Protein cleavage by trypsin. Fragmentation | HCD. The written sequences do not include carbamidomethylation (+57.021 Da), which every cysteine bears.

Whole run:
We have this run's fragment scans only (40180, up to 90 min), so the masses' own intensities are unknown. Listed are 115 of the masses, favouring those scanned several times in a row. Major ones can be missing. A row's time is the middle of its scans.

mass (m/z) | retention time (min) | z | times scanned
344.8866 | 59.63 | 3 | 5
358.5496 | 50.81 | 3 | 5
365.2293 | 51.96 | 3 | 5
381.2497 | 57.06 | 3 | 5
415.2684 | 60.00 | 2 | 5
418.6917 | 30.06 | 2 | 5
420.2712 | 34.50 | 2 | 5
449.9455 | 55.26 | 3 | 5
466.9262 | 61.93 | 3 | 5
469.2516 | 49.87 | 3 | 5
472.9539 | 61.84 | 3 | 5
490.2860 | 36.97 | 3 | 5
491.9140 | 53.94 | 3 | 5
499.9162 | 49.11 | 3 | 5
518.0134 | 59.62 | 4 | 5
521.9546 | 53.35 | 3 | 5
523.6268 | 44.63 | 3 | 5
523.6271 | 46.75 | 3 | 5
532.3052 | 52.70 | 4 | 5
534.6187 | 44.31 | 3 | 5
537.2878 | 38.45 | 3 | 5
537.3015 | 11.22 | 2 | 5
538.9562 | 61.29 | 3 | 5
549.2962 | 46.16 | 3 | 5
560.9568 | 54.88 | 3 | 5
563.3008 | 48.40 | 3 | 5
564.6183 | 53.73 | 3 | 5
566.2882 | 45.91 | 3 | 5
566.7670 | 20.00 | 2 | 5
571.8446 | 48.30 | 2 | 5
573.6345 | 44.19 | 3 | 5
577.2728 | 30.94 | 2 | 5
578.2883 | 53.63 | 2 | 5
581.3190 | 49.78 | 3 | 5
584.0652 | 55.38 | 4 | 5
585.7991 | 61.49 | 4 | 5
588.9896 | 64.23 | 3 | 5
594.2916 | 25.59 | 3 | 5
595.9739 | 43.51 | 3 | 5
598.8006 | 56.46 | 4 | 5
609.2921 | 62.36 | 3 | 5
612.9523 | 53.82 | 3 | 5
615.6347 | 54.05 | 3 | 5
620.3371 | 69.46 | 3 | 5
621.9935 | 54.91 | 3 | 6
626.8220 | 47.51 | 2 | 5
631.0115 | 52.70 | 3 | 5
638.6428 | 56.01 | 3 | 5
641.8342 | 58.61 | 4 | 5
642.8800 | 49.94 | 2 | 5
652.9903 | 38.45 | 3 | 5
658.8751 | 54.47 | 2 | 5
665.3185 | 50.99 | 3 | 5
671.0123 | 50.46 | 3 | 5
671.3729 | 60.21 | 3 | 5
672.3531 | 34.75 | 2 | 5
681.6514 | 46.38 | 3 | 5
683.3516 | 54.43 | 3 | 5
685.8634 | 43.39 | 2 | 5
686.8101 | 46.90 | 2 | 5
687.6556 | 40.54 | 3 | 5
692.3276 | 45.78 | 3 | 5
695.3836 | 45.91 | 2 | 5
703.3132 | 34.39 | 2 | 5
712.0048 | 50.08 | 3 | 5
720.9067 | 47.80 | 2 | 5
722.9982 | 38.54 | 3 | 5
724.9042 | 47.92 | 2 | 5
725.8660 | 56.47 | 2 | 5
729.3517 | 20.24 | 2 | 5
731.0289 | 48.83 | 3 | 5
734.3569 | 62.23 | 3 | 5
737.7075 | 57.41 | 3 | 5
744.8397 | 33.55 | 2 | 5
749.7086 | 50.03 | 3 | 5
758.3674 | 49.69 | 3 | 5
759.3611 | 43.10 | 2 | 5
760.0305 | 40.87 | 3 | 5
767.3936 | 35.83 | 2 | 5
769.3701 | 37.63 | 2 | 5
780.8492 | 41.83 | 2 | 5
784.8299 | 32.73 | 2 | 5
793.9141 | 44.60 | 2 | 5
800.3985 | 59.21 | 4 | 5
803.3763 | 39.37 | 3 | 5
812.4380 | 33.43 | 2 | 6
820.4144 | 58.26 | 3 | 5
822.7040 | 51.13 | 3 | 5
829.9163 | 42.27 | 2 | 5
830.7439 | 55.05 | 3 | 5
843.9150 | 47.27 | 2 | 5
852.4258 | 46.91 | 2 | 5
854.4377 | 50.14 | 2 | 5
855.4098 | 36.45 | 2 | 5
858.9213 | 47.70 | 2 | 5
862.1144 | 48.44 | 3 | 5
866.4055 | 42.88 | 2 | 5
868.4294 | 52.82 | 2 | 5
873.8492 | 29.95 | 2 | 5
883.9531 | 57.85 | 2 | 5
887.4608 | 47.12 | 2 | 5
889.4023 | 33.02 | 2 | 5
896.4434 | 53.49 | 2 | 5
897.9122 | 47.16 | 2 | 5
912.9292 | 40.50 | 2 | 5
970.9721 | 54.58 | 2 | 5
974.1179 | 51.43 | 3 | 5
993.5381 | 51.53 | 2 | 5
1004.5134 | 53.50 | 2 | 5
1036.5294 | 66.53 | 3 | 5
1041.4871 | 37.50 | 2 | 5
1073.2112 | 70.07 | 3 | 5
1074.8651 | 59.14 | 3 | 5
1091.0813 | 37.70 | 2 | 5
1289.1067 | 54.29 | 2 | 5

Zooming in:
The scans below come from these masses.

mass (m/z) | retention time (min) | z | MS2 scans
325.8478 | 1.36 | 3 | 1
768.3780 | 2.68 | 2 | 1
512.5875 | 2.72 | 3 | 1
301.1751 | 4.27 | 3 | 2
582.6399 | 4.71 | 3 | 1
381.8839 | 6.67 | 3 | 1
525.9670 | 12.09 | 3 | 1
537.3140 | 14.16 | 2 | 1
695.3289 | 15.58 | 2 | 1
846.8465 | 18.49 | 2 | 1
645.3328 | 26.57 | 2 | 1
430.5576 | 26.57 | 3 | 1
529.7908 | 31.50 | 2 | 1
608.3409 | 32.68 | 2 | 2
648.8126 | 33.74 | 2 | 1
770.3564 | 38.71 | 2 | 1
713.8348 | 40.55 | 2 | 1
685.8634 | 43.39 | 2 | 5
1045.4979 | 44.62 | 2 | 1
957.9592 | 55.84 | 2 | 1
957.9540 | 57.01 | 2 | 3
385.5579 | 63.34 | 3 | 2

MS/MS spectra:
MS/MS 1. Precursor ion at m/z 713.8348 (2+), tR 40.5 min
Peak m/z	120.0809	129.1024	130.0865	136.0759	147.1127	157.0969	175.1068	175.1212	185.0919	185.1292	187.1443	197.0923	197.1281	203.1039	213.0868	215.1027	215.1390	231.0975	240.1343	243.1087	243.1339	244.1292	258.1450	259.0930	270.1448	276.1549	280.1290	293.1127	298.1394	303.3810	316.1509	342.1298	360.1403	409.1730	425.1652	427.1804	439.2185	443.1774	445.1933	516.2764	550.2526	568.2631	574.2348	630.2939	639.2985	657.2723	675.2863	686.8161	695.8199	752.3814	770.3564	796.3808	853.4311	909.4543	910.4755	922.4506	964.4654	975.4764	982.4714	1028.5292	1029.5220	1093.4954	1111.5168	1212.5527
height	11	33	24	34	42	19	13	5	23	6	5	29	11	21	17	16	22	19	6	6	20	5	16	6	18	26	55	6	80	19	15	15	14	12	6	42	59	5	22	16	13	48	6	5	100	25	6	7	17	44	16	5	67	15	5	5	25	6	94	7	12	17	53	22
Assignments: {"129.1024": "y1-H2O", "130.0865": "y1-NH3", "136.0759": "Y immonium", "147.1127": "y1", "175.1068": "int TT-CO", "185.0919": "int TT-H2O", "185.1292": "int LA", "187.1443": "int TL-CO", "197.0923": "b2-H2O", "197.1281": "int TL-H2O", "203.1039": "int TT", "213.0868": "int TE-H2O", "215.1027": "b2", "215.1390": "int TL", "231.0975": "int TE", "258.1450": "y2-H2O", "259.0930": "int EE", "276.1549": "y2", "293.1127": "int EY", "298.1394": "b3-H2O", "316.1509": "b3", "342.1298": "int TEE-H2O", "360.1403": "int TEE", "427.1804": "b4-H2O", "439.2185": "y3", "445.1933": "b4", "550.2526": "y4-H2O", "568.2631": "y4", "574.2348": "b5", "639.2985": "y5", "657.2723": "b6-H2O", "675.2863": "b6", "752.3814": "y6", "770.3564": "b7-H2O", "853.4311": "y7", "964.4654": "y8-H2O", "982.4714": "y8", "1093.4954": "y9-H2O", "1111.5168": "y9", "1212.5527": "y10"}
Peptide candidates: {"[Acetyl]-ATTEETLAEYEK": "firm"}

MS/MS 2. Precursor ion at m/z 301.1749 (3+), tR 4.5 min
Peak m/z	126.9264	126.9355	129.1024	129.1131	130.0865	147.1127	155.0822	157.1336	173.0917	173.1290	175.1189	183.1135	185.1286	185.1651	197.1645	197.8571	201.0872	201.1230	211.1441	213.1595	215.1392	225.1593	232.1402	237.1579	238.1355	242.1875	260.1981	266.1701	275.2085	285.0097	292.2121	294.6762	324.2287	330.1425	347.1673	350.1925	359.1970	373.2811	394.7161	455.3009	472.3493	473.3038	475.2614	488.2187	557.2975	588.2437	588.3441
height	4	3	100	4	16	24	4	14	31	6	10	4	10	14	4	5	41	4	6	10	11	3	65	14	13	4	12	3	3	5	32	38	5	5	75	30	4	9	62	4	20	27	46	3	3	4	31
Assignments: {"129.1131": "R immonium", "157.1336": "a2", "173.0917": "int AE-CO", "175.1189": "y1", "185.1286": "b2", "201.0872": "int AE", "232.1402": "y2", "238.1355": "y4²⁺", "242.1875": "int IK", "294.6762": "y5²⁺", "330.1425": "y3-NH3", "347.1673": "y3", "350.1925": "y6-H2O²⁺", "359.1970": "y6²⁺", "394.7161": "y7²⁺", "475.2614": "y4", "588.3441": "y5"}
Peptide candidates: {"IAEIKN[Deamidated]GR": "tentative", "LAELKN[Deamidated]GR": "speculative"}
I/L variants: identical fragment masses.

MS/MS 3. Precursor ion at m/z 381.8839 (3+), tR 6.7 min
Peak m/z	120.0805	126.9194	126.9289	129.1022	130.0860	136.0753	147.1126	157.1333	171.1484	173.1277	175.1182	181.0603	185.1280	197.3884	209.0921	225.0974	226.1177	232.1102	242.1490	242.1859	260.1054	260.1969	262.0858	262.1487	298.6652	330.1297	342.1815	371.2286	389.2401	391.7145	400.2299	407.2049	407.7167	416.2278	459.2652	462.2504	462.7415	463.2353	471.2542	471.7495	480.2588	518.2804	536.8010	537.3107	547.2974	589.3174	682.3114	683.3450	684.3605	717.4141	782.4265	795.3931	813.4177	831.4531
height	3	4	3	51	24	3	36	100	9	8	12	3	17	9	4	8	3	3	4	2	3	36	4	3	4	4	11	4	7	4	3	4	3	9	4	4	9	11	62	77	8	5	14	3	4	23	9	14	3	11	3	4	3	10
Assignments: {"129.1022": "y1-H2O", "130.0860": "y1-NH3", "147.1126": "y1", "157.1333": "a2", "185.1280": "b2", "242.1490": "int LQ", "242.1859": "y2-H2O", "260.1969": "y2", "330.1297": "int AEE", "371.2286": "y3-H2O", "389.2401": "y3", "407.7167": "y7-NH3²⁺", "416.2278": "y7²⁺", "471.2542": "y8-H2O²⁺", "471.7495": "y8-NH3²⁺", "480.2588": "y8²⁺", "518.2804": "y4", "536.8010": "y9²⁺", "537.3107": "b5-H2O", "589.3174": "y5", "717.4141": "y6", "831.4531": "y7"}
Peptide candidates: {"ALQNKAEELK": "firm"}

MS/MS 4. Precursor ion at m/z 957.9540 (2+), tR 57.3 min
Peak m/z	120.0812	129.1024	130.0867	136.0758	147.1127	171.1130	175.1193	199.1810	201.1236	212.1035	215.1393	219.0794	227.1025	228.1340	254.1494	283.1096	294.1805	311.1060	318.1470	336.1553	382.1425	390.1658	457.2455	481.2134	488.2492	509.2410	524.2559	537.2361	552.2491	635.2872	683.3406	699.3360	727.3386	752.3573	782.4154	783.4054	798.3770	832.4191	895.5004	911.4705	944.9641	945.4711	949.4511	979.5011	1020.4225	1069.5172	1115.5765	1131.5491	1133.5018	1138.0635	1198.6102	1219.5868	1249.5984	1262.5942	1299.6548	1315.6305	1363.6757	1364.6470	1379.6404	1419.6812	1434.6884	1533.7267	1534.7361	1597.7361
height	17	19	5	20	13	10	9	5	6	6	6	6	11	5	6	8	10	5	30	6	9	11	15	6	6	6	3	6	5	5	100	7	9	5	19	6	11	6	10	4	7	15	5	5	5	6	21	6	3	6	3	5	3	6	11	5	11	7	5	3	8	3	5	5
Assignments: {"120.0812": "F immonium", "129.1024": "y1-H2O", "130.0867": "y1-NH3", "136.0758": "Y immonium", "147.1127": "y1", "171.1130": "b2", "219.0794": "int AM[Oxidation]", "227.1025": "int PE", "254.1494": "b3-CH4SO", "283.1096": "int M[Oxidation]Y-CO", "294.1805": "y2", "311.1060": "int M[Oxidation]Y", "318.1470": "b3", "336.1553": "int YAT", "382.1425": "int AM[Oxidation]Y", "390.1658": "int PEY", "457.2455": "y3", "481.2134": "b4", "488.2492": "b5-CH4SO", "524.2559": "a5", "537.2361": "int PEYF", "552.2491": "b5", "635.2872": "b6-H2O", "683.3406": "y5", "782.4154": "y6", "895.5004": "y7", "949.4511": "precursor-NH3²⁺", "1020.4225": "b9", "1115.5765": "y9", "1133.5018": "b10", "1198.6102": "y10-CH4SO", "1262.5942": "y10", "1299.6548": "y11-CH4SO", "1363.6757": "y11", "1434.6884": "y12", "1597.7361": "y13"}
Peptide candidates: {"VAM[Oxidation]YATM[Oxidation]GYIVPEYFK": "firm"}

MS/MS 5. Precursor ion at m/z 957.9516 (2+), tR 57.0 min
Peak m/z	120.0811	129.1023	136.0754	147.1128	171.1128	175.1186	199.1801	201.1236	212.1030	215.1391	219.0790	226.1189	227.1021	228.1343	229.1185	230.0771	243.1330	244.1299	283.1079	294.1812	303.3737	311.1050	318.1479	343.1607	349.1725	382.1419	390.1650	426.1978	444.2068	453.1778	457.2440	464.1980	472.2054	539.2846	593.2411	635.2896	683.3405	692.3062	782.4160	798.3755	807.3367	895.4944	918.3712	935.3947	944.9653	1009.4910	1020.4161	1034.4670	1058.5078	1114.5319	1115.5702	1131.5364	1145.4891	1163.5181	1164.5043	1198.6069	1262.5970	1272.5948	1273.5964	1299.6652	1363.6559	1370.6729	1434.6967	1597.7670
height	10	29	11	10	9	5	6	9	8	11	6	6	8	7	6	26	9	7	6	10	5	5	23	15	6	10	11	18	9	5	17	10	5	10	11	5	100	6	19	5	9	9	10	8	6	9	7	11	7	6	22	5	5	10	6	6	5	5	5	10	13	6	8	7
Same precursor as scan 4 and at about the same time. The peaks in common include scan 4's y2, y3, y5, y7, y9, y11, y12 and y13.
Assignments: {"120.0811": "F immonium", "129.1023": "y1-H2O", "136.0754": "Y immonium", "147.1128": "y1", "171.1128": "b2", "219.0790": "int AM[Oxidation]", "227.1021": "int PE", "294.1812": "y2", "311.1050": "int M[Oxidation]Y", "318.1479": "b3", "382.1419": "int AM[Oxidation]Y", "390.1650": "int PEY", "453.1778": "int AM[Oxidation]YA", "457.2440": "y3", "635.2896": "b6-H2O", "683.3405": "y5", "895.4944": "y7", "1020.4161": "b9", "1115.5702": "y9", "1198.6069": "y10-CH4SO", "1299.6652": "y11-CH4SO", "1363.6559": "y11", "1434.6967": "y12", "1597.7670": "y13"}
Peptide candidates: {"VAM[Oxidation]YATM[Oxidation]GYIVPEYFK": "firm"}

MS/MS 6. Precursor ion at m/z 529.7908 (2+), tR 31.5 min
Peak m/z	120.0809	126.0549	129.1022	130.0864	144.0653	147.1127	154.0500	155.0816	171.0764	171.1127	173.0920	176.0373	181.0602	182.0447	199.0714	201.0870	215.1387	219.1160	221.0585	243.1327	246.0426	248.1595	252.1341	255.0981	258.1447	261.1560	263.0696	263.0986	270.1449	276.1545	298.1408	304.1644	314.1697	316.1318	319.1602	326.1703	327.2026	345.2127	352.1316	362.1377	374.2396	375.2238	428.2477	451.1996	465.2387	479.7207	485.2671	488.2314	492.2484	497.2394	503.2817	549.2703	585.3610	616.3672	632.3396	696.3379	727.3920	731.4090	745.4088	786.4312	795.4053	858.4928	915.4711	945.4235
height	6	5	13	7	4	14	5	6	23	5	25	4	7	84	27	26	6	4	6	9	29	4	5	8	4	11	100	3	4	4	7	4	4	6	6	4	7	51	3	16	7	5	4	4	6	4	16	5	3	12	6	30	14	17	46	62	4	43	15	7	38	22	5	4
Assignments: {"129.1022": "y1-H2O", "130.0864": "y1-NH3", "147.1127": "y1", "173.0920": "a2", "201.0870": "b2", "261.1560": "y2", "314.1697": "b3", "374.2396": "y3", "485.2671": "y4-H2O", "503.2817": "y4", "616.3672": "y5", "727.3920": "y6-H2O", "745.4088": "y6", "858.4928": "y7"}
Peptide candidates: {"AELELEINK": "firm"}

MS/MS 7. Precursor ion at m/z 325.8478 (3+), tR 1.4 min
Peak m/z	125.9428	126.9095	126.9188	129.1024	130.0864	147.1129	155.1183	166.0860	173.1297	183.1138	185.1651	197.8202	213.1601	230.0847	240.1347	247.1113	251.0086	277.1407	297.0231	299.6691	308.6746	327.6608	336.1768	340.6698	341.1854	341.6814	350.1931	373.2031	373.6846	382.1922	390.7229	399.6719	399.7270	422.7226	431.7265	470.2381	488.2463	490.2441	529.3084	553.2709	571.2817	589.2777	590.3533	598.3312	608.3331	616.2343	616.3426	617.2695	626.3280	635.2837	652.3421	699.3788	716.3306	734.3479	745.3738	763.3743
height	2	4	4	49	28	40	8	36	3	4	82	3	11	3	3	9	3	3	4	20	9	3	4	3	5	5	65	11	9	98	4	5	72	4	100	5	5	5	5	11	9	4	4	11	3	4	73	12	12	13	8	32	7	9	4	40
Assignments: {"129.1024": "y1-H2O", "130.0864": "y1-NH3", "147.1129": "y1", "185.1651": "a2", "213.1601": "b2", "247.1113": "int VM[Oxidation]", "299.6691": "y5-H2O²⁺", "308.6746": "y5²⁺", "350.1931": "y6-CH4SO²⁺", "382.1922": "y6²⁺", "399.7270": "y7-CH4SO²⁺", "422.7226": "y7-H2O²⁺", "431.7265": "y7²⁺", "470.2381": "int SRPE", "490.2441": "int VM[Oxidation]SR", "529.3084": "y4", "598.3312": "y5-H2O", "616.3426": "y5", "699.3788": "y6-CH4SO", "745.3738": "y6-H2O", "763.3743": "y6"}
Peptide candidates: {"LVM[Oxidation]SRPEK": "firm"}

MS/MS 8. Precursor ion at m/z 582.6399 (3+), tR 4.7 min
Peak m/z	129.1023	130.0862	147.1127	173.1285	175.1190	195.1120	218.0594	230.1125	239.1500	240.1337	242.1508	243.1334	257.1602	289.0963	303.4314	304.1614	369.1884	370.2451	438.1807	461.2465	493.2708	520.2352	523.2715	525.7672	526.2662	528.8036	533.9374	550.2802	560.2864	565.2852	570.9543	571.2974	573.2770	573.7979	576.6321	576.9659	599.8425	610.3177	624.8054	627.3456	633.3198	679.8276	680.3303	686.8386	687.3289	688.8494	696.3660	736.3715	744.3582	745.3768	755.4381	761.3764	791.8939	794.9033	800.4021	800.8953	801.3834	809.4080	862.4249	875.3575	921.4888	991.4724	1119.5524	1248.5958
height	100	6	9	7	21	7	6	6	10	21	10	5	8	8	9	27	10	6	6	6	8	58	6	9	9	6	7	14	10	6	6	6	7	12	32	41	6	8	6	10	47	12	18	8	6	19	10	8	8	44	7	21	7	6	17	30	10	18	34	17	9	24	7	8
Assignments: {"175.1190": "y1", "230.1125": "int TQ", "239.1500": "b2-H2O", "240.1337": "b2-NH3", "242.1508": "int QL", "257.1602": "b2", "304.1614": "y2", "370.2451": "b3", "493.2708": "b8²⁺", "520.2352": "y4", "560.2864": "y9²⁺", "576.6321": "precursor-H2O³⁺", "576.9659": "precursor-NH3³⁺", "610.3177": "b5-NH3", "624.8054": "y10²⁺", "627.3456": "b5", "633.3198": "y5", "679.8276": "y11-H2O²⁺", "680.3303": "y11-NH3²⁺", "736.3715": "y12-H2O²⁺", "744.3582": "y6-NH3", "745.3768": "y12²⁺", "755.4381": "b6", "761.3764": "y6", "800.4021": "y13-H2O²⁺", "800.8953": "y13-NH3²⁺", "809.4080": "y13²⁺", "862.4249": "y7", "991.4724": "y8", "1119.5524": "y9", "1248.5958": "y10"}
Peptide candidates: {"KQLQEKETQISEER": "firm"}

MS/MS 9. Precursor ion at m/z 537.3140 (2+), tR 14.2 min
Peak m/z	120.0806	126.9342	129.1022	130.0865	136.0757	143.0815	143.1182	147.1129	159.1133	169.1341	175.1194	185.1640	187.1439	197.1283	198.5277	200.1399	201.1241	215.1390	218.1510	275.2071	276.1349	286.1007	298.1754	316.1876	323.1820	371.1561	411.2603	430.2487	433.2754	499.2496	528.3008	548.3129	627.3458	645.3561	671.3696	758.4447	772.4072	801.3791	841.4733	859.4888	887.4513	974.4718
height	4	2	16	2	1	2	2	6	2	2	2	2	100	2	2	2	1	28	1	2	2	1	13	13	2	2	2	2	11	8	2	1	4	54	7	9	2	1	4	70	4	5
Assignments: {"129.1022": "y1-H2O", "130.0865": "y1-NH3", "147.1129": "y1", "187.1439": "a2", "197.1283": "b2-H2O", "215.1390": "b2", "275.2071": "y2", "298.1754": "b3-H2O", "316.1876": "b3", "323.1820": "y6²⁺", "371.1561": "int PDGT", "411.2603": "b4-H2O", "430.2487": "y8²⁺", "433.2754": "y4", "499.2496": "int PDGTK", "627.3458": "y6-H2O", "645.3561": "y6", "758.4447": "y7", "841.4733": "y8-H2O", "859.4888": "y8"}
Peptide candidates: {"TITLPDGTKK": "firm"}

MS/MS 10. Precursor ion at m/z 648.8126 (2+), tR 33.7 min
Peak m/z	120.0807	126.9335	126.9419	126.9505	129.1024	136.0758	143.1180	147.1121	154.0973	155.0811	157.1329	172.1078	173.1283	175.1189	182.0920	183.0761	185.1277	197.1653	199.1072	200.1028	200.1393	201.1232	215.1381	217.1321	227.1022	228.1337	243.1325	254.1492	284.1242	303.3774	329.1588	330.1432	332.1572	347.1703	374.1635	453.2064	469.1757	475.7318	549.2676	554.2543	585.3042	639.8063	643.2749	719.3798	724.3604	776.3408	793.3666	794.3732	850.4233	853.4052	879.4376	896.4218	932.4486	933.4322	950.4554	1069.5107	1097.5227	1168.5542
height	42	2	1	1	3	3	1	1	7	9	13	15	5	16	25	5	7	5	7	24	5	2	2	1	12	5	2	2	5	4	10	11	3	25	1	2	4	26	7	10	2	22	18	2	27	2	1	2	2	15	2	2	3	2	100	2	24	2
Assignments: {"120.0807": "F immonium", "136.0758": "Y immonium", "172.1078": "a2", "175.1189": "y1", "182.0920": "b2-H2O", "183.0761": "b2-NH3", "199.1072": "int PE-CO", "200.1028": "b2", "215.1381": "int LT", "227.1022": "int PE", "284.1242": "int PEG", "329.1588": "b3-H2O", "330.1432": "b3-NH3", "347.1703": "b3", "453.2064": "y3", "475.7318": "y8²⁺", "549.2676": "y9²⁺", "554.2543": "y4", "639.8063": "precursor-H2O²⁺", "724.3604": "y6", "853.4052": "y7", "932.4486": "y8-H2O", "933.4322": "y8-NH3", "950.4554": "y8", "1097.5227": "y9", "1168.5542": "y10"}
Peptide candidates: {"QAFPEGLTYDR": "firm"}

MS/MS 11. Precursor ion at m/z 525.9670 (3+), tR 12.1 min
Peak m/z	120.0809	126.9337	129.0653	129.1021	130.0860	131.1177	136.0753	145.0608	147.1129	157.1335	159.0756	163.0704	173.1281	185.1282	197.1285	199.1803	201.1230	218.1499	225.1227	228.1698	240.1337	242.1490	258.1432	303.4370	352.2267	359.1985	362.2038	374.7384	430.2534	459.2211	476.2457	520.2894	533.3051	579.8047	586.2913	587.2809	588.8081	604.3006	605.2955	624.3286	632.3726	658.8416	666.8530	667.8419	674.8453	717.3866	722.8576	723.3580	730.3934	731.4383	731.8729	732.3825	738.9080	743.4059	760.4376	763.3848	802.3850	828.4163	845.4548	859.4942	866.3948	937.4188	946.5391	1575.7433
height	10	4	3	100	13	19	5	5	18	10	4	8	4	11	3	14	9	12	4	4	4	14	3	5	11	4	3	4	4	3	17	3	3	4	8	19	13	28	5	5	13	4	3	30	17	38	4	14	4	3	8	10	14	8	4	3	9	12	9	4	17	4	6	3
Assignments: {"120.0809": "F immonium", "129.1021": "y1-H2O", "130.0860": "y1-NH3", "147.1129": "y1", "228.1698": "b2", "258.1432": "y2-NH3", "359.1985": "y6²⁺", "362.2038": "y3", "430.2534": "b7²⁺", "459.2211": "y4-NH3", "476.2457": "y4", "520.2894": "precursor-NH3³⁺", "533.3051": "int KKFE", "586.2913": "y5-H2O", "587.2809": "y5-NH3", "604.3006": "y5", "632.3726": "b5", "717.3866": "y6", "730.3934": "y12-NH3²⁺", "731.4383": "b6", "738.9080": "y12²⁺", "828.4163": "y7-NH3", "845.4548": "y7", "859.4942": "b7"}
Peptide candidates: {"VKKFEVQLQNSQK": "firm"}

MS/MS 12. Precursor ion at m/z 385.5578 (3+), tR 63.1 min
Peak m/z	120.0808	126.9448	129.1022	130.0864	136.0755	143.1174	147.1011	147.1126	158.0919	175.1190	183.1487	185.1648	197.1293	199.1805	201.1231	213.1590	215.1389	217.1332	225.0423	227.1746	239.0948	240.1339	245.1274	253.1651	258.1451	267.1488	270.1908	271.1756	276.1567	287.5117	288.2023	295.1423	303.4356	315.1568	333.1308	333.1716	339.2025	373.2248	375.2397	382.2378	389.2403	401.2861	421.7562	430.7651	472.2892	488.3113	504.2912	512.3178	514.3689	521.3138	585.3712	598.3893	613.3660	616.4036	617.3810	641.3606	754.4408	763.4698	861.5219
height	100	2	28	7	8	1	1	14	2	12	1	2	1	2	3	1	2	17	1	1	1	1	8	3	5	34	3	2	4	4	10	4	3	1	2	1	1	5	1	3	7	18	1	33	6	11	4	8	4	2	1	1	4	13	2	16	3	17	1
Assignments: {"120.0808": "F immonium", "129.1022": "y1-H2O", "130.0864": "y1-NH3", "147.1126": "y1", "185.1648": "int VI-CO", "213.1590": "int VI", "217.1332": "int FP-CO", "245.1274": "int FP", "258.1451": "y2-H2O", "267.1488": "a2", "276.1567": "y2", "287.5117": "y7³⁺", "295.1423": "b2", "373.2248": "int PFK", "375.2397": "int FKV", "382.2378": "y6²⁺", "389.2403": "y3", "421.7562": "y7-H2O²⁺", "430.7651": "y7²⁺", "472.2892": "int PFKV", "488.3113": "y4", "504.2912": "y8²⁺", "585.3712": "int PFKVI", "598.3893": "y5-H2O", "616.4036": "y5", "763.4698": "y6"}
Peptide candidates: {"FFPFKVIEK": "firm"}

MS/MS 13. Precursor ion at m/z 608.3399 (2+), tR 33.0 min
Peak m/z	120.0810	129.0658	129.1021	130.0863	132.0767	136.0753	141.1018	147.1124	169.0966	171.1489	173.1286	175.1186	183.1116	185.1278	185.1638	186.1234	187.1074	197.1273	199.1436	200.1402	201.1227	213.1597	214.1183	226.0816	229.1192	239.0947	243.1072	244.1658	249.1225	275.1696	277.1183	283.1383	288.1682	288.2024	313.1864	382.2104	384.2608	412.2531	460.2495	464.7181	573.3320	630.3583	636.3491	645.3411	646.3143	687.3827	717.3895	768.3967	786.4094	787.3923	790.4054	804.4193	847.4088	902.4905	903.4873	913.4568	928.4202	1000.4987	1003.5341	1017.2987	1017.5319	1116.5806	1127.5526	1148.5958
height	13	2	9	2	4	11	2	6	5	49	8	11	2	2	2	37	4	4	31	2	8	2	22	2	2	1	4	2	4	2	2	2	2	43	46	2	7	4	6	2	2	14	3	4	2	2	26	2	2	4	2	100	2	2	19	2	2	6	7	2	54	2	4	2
Assignments: {"169.0966": "int VS-H2O", "171.1489": "a2", "175.1186": "y1", "186.1234": "int VN-CO", "187.1074": "int VS", "199.1436": "b2", "201.1227": "int DL-CO", "214.1183": "int VN", "229.1192": "int DL", "288.2024": "y2", "313.1864": "b3", "384.2608": "a4", "412.2531": "b4", "460.2495": "y4", "573.3320": "y5", "630.3583": "y6", "717.3895": "y7", "786.4094": "y8-H2O", "787.3923": "y8-NH3", "804.4193": "y8", "903.4873": "y9", "1000.4987": "y10-NH3", "1017.5319": "y10"}
Peptide candidates: {"VVNVSSGLGDLR": "firm"}

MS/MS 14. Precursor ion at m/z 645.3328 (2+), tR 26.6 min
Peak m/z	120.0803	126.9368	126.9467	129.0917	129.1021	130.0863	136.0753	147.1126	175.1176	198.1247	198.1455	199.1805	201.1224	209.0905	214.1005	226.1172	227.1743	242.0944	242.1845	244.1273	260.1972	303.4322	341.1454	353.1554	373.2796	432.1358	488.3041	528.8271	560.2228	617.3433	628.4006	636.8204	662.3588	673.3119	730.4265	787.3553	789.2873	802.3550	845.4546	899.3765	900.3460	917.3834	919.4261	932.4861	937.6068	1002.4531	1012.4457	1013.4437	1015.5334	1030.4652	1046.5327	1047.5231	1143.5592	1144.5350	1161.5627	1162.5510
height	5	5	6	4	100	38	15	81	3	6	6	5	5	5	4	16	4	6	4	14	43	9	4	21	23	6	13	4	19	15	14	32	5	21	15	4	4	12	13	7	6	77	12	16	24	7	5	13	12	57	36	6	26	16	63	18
Assignments: {"129.1021": "y1-H2O", "130.0863": "y1-NH3", "147.1126": "y1", "199.1805": "int II-CO", "226.1172": "b2-H2O", "227.1743": "int II", "242.1845": "y2-H2O", "244.1273": "b2", "260.1972": "y2", "341.1454": "b3-NH3", "373.2796": "y3", "432.1358": "int DNSD", "488.3041": "y4", "560.2228": "b5", "617.3433": "y5", "636.8204": "precursor-NH3²⁺", "673.3119": "b6", "730.4265": "y6", "802.3550": "b7", "845.4546": "y7", "899.3765": "b8-H2O", "900.3460": "b8-NH3", "917.3834": "b8", "932.4861": "y8", "1012.4457": "b9-H2O", "1013.4437": "b9-NH3", "1030.4652": "b9", "1046.5327": "y9", "1143.5592": "b10", "1144.5350": "y10-NH3", "1161.5627": "y10"}
Peptide candidates: {"KDNSDIEDIIK": "firm"}
Likely interfering peptide: TNHPLVPVSVVK/2 at m/z 645.38, with b3 353.1554, y6 628.4006, b6 662.3588, y9 937.6068

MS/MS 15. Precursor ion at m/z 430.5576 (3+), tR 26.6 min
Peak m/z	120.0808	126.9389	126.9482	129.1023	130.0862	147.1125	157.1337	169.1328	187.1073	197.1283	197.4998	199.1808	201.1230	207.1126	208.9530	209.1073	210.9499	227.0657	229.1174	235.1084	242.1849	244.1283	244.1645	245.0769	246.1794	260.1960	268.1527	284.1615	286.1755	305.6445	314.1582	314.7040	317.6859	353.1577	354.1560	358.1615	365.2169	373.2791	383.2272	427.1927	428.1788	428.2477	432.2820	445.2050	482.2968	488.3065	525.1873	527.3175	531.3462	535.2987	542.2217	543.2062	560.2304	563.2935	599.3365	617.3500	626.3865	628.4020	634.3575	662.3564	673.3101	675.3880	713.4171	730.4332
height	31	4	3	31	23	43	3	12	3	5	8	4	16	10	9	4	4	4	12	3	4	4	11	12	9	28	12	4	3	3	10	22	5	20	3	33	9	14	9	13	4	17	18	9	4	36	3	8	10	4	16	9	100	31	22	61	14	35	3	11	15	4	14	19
Same neutral mass as scan 14, in a different charge state and at about the same time. The peaks in common include scan 14's b5, b6, y1, y2, y3, y4, y5 and y6.
Assignments: {"129.1023": "y1-H2O", "130.0862": "y1-NH3", "147.1125": "y1", "201.1230": "int DI-CO", "227.0657": "int ED-H2O", "229.1174": "int DI", "242.1849": "y2-H2O", "244.1283": "b2", "245.0769": "int ED", "260.1960": "y2", "358.1615": "int DIE", "373.2791": "y3", "427.1927": "b4-H2O", "428.1788": "b4-NH3", "445.2050": "b4", "488.3065": "y4", "542.2217": "b5-H2O", "543.2062": "b5-NH3", "560.2304": "b5", "599.3365": "y5-H2O", "617.3500": "y5", "673.3101": "b6", "730.4332": "y6"}
Peptide candidates: {"KDNSDIEDIIK": "firm"}
Likely interfering peptide: TNHPLVPVSVVK/3 at m/z 430.59, with y2 246.1794, b3 353.1577, y4 432.2820, y5 531.3462, b5 563.2935, y6 628.4020, b6 662.3564

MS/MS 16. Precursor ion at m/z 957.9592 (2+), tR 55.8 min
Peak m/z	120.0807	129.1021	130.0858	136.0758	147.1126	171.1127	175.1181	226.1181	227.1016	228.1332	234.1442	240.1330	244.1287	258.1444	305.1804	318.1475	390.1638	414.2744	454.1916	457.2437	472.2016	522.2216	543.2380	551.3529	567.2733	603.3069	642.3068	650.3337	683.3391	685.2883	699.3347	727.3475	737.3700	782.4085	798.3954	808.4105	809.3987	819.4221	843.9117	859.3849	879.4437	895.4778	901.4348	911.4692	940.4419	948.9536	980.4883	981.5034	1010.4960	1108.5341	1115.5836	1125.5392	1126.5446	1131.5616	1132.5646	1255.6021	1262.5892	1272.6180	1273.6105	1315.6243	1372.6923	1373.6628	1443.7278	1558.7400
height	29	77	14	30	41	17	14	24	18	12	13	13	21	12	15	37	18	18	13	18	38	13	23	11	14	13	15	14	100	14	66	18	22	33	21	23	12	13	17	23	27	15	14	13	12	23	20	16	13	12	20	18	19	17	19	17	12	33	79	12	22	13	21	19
The same precursor as scan 4, but 2 min earlier. Shared peaks include that scan's b2, b3, y1, y3, y5, y6 and y9.
Assignments: {"120.0807": "F immonium", "129.1021": "y1-H2O", "130.0858": "y1-NH3", "136.0758": "Y immonium", "147.1126": "y1", "171.1127": "b2", "318.1475": "b3", "390.1638": "int PEY", "457.2437": "y3", "683.3391": "y5", "782.4085": "y6", "948.9536": "precursor-H2O²⁺", "1115.5836": "y9"}
Peptide candidates: {"VAM[Oxidation]YATM[Oxidation]GYIVPEYFK": "fair"}

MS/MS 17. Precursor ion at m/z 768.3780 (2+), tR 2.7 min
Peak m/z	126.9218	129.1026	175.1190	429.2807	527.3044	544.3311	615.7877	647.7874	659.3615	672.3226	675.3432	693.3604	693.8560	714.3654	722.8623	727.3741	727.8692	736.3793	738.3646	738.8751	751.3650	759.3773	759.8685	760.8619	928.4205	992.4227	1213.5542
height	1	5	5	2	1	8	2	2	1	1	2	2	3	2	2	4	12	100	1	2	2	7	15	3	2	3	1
Assignments: {"175.1190": "y1", "527.3044": "y4-NH3", "544.3311": "y4", "615.7877": "y10-CH4SO²⁺", "647.7874": "y10²⁺", "659.3615": "y5", "672.3226": "b11-H2O²⁺", "736.3793": "precursor-CH4SO²⁺", "759.3773": "precursor-H2O²⁺", "759.8685": "precursor-NH3²⁺", "928.4205": "b8-CH4SO", "992.4227": "b8"}
Peptide candidates: {"KITEM[Oxidation]EEDNRVR": "good"}

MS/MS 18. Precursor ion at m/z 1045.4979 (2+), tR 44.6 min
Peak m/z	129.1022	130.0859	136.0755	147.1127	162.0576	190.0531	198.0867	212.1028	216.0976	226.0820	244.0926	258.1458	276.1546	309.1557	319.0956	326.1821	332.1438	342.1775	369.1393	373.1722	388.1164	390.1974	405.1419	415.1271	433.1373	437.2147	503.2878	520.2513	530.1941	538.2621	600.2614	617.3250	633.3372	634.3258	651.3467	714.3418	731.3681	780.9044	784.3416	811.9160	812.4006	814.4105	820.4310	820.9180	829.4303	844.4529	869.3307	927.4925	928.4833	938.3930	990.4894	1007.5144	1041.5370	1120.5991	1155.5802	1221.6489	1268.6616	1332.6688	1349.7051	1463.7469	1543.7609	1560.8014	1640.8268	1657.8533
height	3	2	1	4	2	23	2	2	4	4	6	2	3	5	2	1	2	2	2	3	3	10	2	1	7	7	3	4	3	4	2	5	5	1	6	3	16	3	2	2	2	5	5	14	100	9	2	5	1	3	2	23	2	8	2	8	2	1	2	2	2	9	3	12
Assignments: {"129.1022": "y1-H2O", "130.0859": "y1-NH3", "136.0755": "Y immonium", "147.1127": "y1", "162.0576": "a1", "190.0531": "b1", "212.1028": "int NP", "216.0976": "int EN-CO", "226.0820": "int EN-H2O", "244.0926": "int EN", "258.1458": "y2-H2O", "276.1546": "y2", "309.1557": "int NPP", "319.0956": "b2", "342.1775": "int INN", "369.1393": "b3-CH4SO", "373.1722": "y3-NH3", "390.1974": "y3", "405.1419": "a3", "415.1271": "b3-H2O", "433.1373": "b3", "437.2147": "int PPNQ", "530.1941": "b4", "538.2621": "int PPNQT", "617.3250": "y5", "651.3467": "int PPNQTI", "714.3418": "y6-NH3", "731.3681": "y6", "780.9044": "y13²⁺", "820.4310": "y14-H2O²⁺", "820.9180": "y14-NH3²⁺", "829.4303": "y14²⁺", "844.4529": "y7", "990.4894": "y8-NH3", "1007.5144": "y8", "1120.5991": "y9", "1221.6489": "y10", "1332.6688": "y11-NH3", "1349.7051": "y11", "1463.7469": "y12", "1543.7609": "y13-NH3", "1560.8014": "y13", "1640.8268": "y14-NH3", "1657.8533": "y14"}
Peptide candidates: {"[Acetyl]-M[Oxidation]ENPPNQTIYINNLNEK": "firm"}

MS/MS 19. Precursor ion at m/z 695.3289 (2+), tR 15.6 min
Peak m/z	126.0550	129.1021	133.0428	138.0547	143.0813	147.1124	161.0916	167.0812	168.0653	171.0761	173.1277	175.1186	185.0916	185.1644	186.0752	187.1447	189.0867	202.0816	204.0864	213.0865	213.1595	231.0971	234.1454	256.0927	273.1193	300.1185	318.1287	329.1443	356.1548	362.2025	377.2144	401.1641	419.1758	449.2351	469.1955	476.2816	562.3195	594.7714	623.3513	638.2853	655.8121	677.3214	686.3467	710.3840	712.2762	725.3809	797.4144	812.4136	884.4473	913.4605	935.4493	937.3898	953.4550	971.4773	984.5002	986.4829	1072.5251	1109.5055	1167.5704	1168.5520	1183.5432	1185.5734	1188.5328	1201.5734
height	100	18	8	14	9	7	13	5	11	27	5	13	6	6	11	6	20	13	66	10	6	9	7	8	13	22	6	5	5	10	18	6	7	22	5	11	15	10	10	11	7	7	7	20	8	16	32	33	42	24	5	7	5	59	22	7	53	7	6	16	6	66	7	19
Assignments: {"161.0916": "a2", "171.0761": "b2-H2O", "175.1186": "y1", "189.0867": "b2", "300.1185": "b3-H2O", "318.1287": "b3", "377.2144": "y3", "401.1641": "b4-H2O", "419.1758": "b4", "449.2351": "int FVTT", "476.2816": "y4", "623.3513": "y5", "710.3840": "y6", "797.4144": "y7", "884.4473": "y8", "971.4773": "y9", "1072.5251": "y10", "1201.5734": "y11"}
Peptide candidates: {"STETSSSSFVTTR": "firm"}

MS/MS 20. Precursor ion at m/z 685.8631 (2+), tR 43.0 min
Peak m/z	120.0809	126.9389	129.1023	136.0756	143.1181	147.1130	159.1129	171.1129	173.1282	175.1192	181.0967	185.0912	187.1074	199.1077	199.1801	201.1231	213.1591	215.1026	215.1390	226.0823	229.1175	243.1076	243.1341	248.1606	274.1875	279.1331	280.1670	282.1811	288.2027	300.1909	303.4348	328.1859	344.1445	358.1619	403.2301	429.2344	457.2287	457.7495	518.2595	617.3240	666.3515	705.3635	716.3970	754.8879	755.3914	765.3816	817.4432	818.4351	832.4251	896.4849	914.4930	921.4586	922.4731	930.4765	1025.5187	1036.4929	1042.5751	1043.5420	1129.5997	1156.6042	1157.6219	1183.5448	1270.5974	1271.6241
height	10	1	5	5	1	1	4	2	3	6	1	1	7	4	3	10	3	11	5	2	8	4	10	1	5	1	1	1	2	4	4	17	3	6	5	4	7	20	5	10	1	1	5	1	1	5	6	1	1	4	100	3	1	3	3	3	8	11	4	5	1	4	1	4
Assignments: {"171.1129": "int PT-CO", "173.1282": "int TV-CO", "175.1192": "y1", "181.0967": "int PT-H2O", "187.1074": "a2", "199.1077": "int PT", "201.1231": "int TV", "215.1026": "b2", "215.1390": "int LE-CO", "229.1175": "int DL", "243.1341": "int LE", "274.1875": "y2", "300.1909": "a3", "328.1859": "b3", "344.1445": "int VDE", "358.1619": "int DLE", "403.2301": "y3", "429.2344": "a4", "457.2287": "b4", "457.7495": "y8²⁺", "518.2595": "y4", "617.3240": "y5", "716.3970": "y6", "817.4432": "y7", "896.4849": "y8-H2O", "914.4930": "y8", "1025.5187": "y9-H2O", "1043.5420": "y9", "1156.6042": "y10"}
Peptide candidates: {"VDLEPTVVDEVR": "firm"}

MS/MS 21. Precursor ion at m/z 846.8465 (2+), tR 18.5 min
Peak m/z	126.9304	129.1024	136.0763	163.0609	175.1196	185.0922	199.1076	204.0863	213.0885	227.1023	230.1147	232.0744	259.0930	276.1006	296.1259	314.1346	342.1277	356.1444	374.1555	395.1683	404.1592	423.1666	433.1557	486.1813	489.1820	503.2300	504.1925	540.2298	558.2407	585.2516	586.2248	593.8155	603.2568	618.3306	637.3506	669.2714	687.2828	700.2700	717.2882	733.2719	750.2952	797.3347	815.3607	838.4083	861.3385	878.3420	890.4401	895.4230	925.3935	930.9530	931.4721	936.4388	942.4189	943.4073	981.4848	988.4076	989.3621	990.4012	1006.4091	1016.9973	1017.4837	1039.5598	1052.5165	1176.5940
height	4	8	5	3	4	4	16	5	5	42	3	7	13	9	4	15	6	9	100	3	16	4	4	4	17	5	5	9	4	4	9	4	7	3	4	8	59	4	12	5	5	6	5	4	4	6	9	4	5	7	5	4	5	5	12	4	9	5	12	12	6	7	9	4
Assignments: {"185.0922": "int DP-CO", "199.1076": "int PT", "213.0885": "int DP", "227.1023": "int PE", "232.0744": "b2", "259.0930": "y2-H2O", "276.1006": "int M[Oxidation]Q", "296.1259": "int PTD-H2O", "314.1346": "int PTD", "342.1277": "int DPE", "356.1444": "y3-H2O", "374.1555": "y3", "404.1592": "int M[Oxidation]QQ", "433.1557": "b4", "486.1813": "b5-H2O", "489.1820": "y4", "503.2300": "int VM[Oxidation]QQ", "504.1925": "b5", "540.2298": "int PTDPE", "585.2516": "b6-H2O", "586.2248": "b6-NH3", "603.2568": "b6", "669.2714": "y6-H2O", "687.2828": "y6", "733.2719": "b7-NH3", "750.2952": "b7", "797.3347": "y7-H2O", "861.3385": "b8-NH3", "878.3420": "b8", "925.3935": "y8-H2O", "943.4073": "y8", "988.4076": "b9-H2O", "989.3621": "b9-NH3", "1006.4091": "b9"}
Peptide candidates: {"ACNSAVM[Oxidation]QQPTDPEE": "firm"}

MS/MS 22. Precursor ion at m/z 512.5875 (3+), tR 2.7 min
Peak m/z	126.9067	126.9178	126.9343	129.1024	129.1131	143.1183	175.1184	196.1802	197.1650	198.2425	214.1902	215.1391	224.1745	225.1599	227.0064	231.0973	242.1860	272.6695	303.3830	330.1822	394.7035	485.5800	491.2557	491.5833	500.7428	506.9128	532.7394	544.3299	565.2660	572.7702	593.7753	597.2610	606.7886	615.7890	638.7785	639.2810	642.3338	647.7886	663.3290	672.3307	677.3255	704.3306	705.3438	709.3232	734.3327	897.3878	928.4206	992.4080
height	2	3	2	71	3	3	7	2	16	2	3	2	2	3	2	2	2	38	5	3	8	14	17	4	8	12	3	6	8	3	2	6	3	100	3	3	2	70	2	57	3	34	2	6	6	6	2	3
Same neutral mass as scan 17, in a different charge state and at about the same time. Recurring here: scan 17's b8, y1, y4 and y10²⁺.
Assignments: {"129.1131": "R immonium", "175.1184": "y1", "214.1902": "a2", "224.1745": "b2-H2O", "225.1599": "b2-NH3", "242.1860": "b2", "272.6695": "y4²⁺", "330.1822": "y5²⁺", "394.7035": "y6²⁺", "491.2557": "precursor-CH4SO³⁺", "500.7428": "y8-CH4SO²⁺", "506.9128": "precursor-NH3³⁺", "532.7394": "y8²⁺", "544.3299": "y4", "565.2660": "y9-CH4SO²⁺", "597.2610": "y9²⁺", "615.7890": "y10-CH4SO²⁺", "638.7785": "y10-H2O²⁺", "639.2810": "y10-NH3²⁺", "642.3338": "y5-NH3", "647.7886": "y10²⁺", "672.3307": "y11-CH4SO²⁺", "704.3306": "y11²⁺", "928.4206": "b8-CH4SO", "992.4080": "b8"}
Peptide candidates: {"KITEM[Oxidation]EEDNRVR": "firm"}

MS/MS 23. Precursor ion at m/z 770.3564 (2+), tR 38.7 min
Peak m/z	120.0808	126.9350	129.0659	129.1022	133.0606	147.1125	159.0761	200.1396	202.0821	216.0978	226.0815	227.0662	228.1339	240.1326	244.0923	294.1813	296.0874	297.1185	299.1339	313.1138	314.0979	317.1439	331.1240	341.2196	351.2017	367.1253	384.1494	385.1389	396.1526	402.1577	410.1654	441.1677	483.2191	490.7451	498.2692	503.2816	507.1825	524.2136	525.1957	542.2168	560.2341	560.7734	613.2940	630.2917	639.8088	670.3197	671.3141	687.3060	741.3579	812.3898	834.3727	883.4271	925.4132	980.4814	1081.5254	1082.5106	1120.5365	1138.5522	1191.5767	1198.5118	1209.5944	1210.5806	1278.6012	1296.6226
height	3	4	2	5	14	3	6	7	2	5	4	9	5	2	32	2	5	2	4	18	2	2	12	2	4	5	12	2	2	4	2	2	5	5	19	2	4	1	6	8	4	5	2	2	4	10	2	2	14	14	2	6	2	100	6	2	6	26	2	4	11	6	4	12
Assignments: {"120.0808": "F immonium", "129.0659": "int AG", "129.1022": "y1-H2O", "147.1125": "y1", "159.0761": "int SA", "216.0978": "a2", "226.0815": "b2-H2O", "227.0662": "b2-NH3", "240.1326": "int PAA", "244.0923": "b2", "294.1813": "y2", "313.1138": "b3-H2O", "314.0979": "b3-NH3", "317.1439": "int SAGT", "331.1240": "b3", "351.2017": "y3", "384.1494": "b4-H2O", "385.1389": "b4-NH3", "402.1577": "b4", "441.1677": "b5-H2O", "483.2191": "int PAAAGD", "490.7451": "y10²⁺", "498.2692": "y4", "542.2168": "b6-H2O", "560.2341": "b6", "560.7734": "y12-H2O²⁺", "613.2940": "y5", "639.8088": "y14-H2O²⁺", "670.3197": "y6", "741.3579": "y7", "812.3898": "y8", "883.4271": "y9", "980.4814": "y10", "1081.5254": "y11", "1120.5365": "y12-H2O", "1138.5522": "y12", "1191.5767": "y13-H2O", "1209.5944": "y13", "1278.6012": "y14-H2O", "1296.6226": "y14"}
Peptide candidates: {"DQSAGTPAAAGDFGFK": "firm"}

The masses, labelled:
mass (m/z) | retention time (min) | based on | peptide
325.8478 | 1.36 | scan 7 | LVM[Oxidation]SRPEK
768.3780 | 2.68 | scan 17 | KITEM[Oxidation]EEDNRVR
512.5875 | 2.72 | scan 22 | KITEM[Oxidation]EEDNRVR
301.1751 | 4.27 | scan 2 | IAEIKN[Deamidated]GR (I or L uncertain)
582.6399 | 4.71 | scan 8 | KQLQEKETQISEER
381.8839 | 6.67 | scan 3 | ALQNKAEELK
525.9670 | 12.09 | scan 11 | VKKFEVQLQNSQK
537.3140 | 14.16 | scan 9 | TITLPDGTKK
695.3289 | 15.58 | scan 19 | STETSSSSFVTTR
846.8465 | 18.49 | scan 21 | ACNSAVM[Oxidation]QQPTDPEE
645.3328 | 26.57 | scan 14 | KDNSDIEDIIK
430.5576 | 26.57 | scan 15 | KDNSDIEDIIK
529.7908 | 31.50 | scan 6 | AELELEINK
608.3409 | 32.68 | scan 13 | VVNVSSGLGDLR
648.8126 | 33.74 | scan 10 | QAFPEGLTYDR
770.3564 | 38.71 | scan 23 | DQSAGTPAAAGDFGFK
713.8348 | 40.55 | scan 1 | [Acetyl]-ATTEETLAEYEK
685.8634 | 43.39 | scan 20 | VDLEPTVVDEVR
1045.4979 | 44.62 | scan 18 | [Acetyl]-M[Oxidation]ENPPNQTIYINNLNEK
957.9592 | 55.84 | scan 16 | VAM[Oxidation]YATM[Oxidation]GYIVPEYFK (uncertain)
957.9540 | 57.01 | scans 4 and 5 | VAM[Oxidation]YATM[Oxidation]GYIVPEYFK
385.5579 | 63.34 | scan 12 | FFPFKVIEK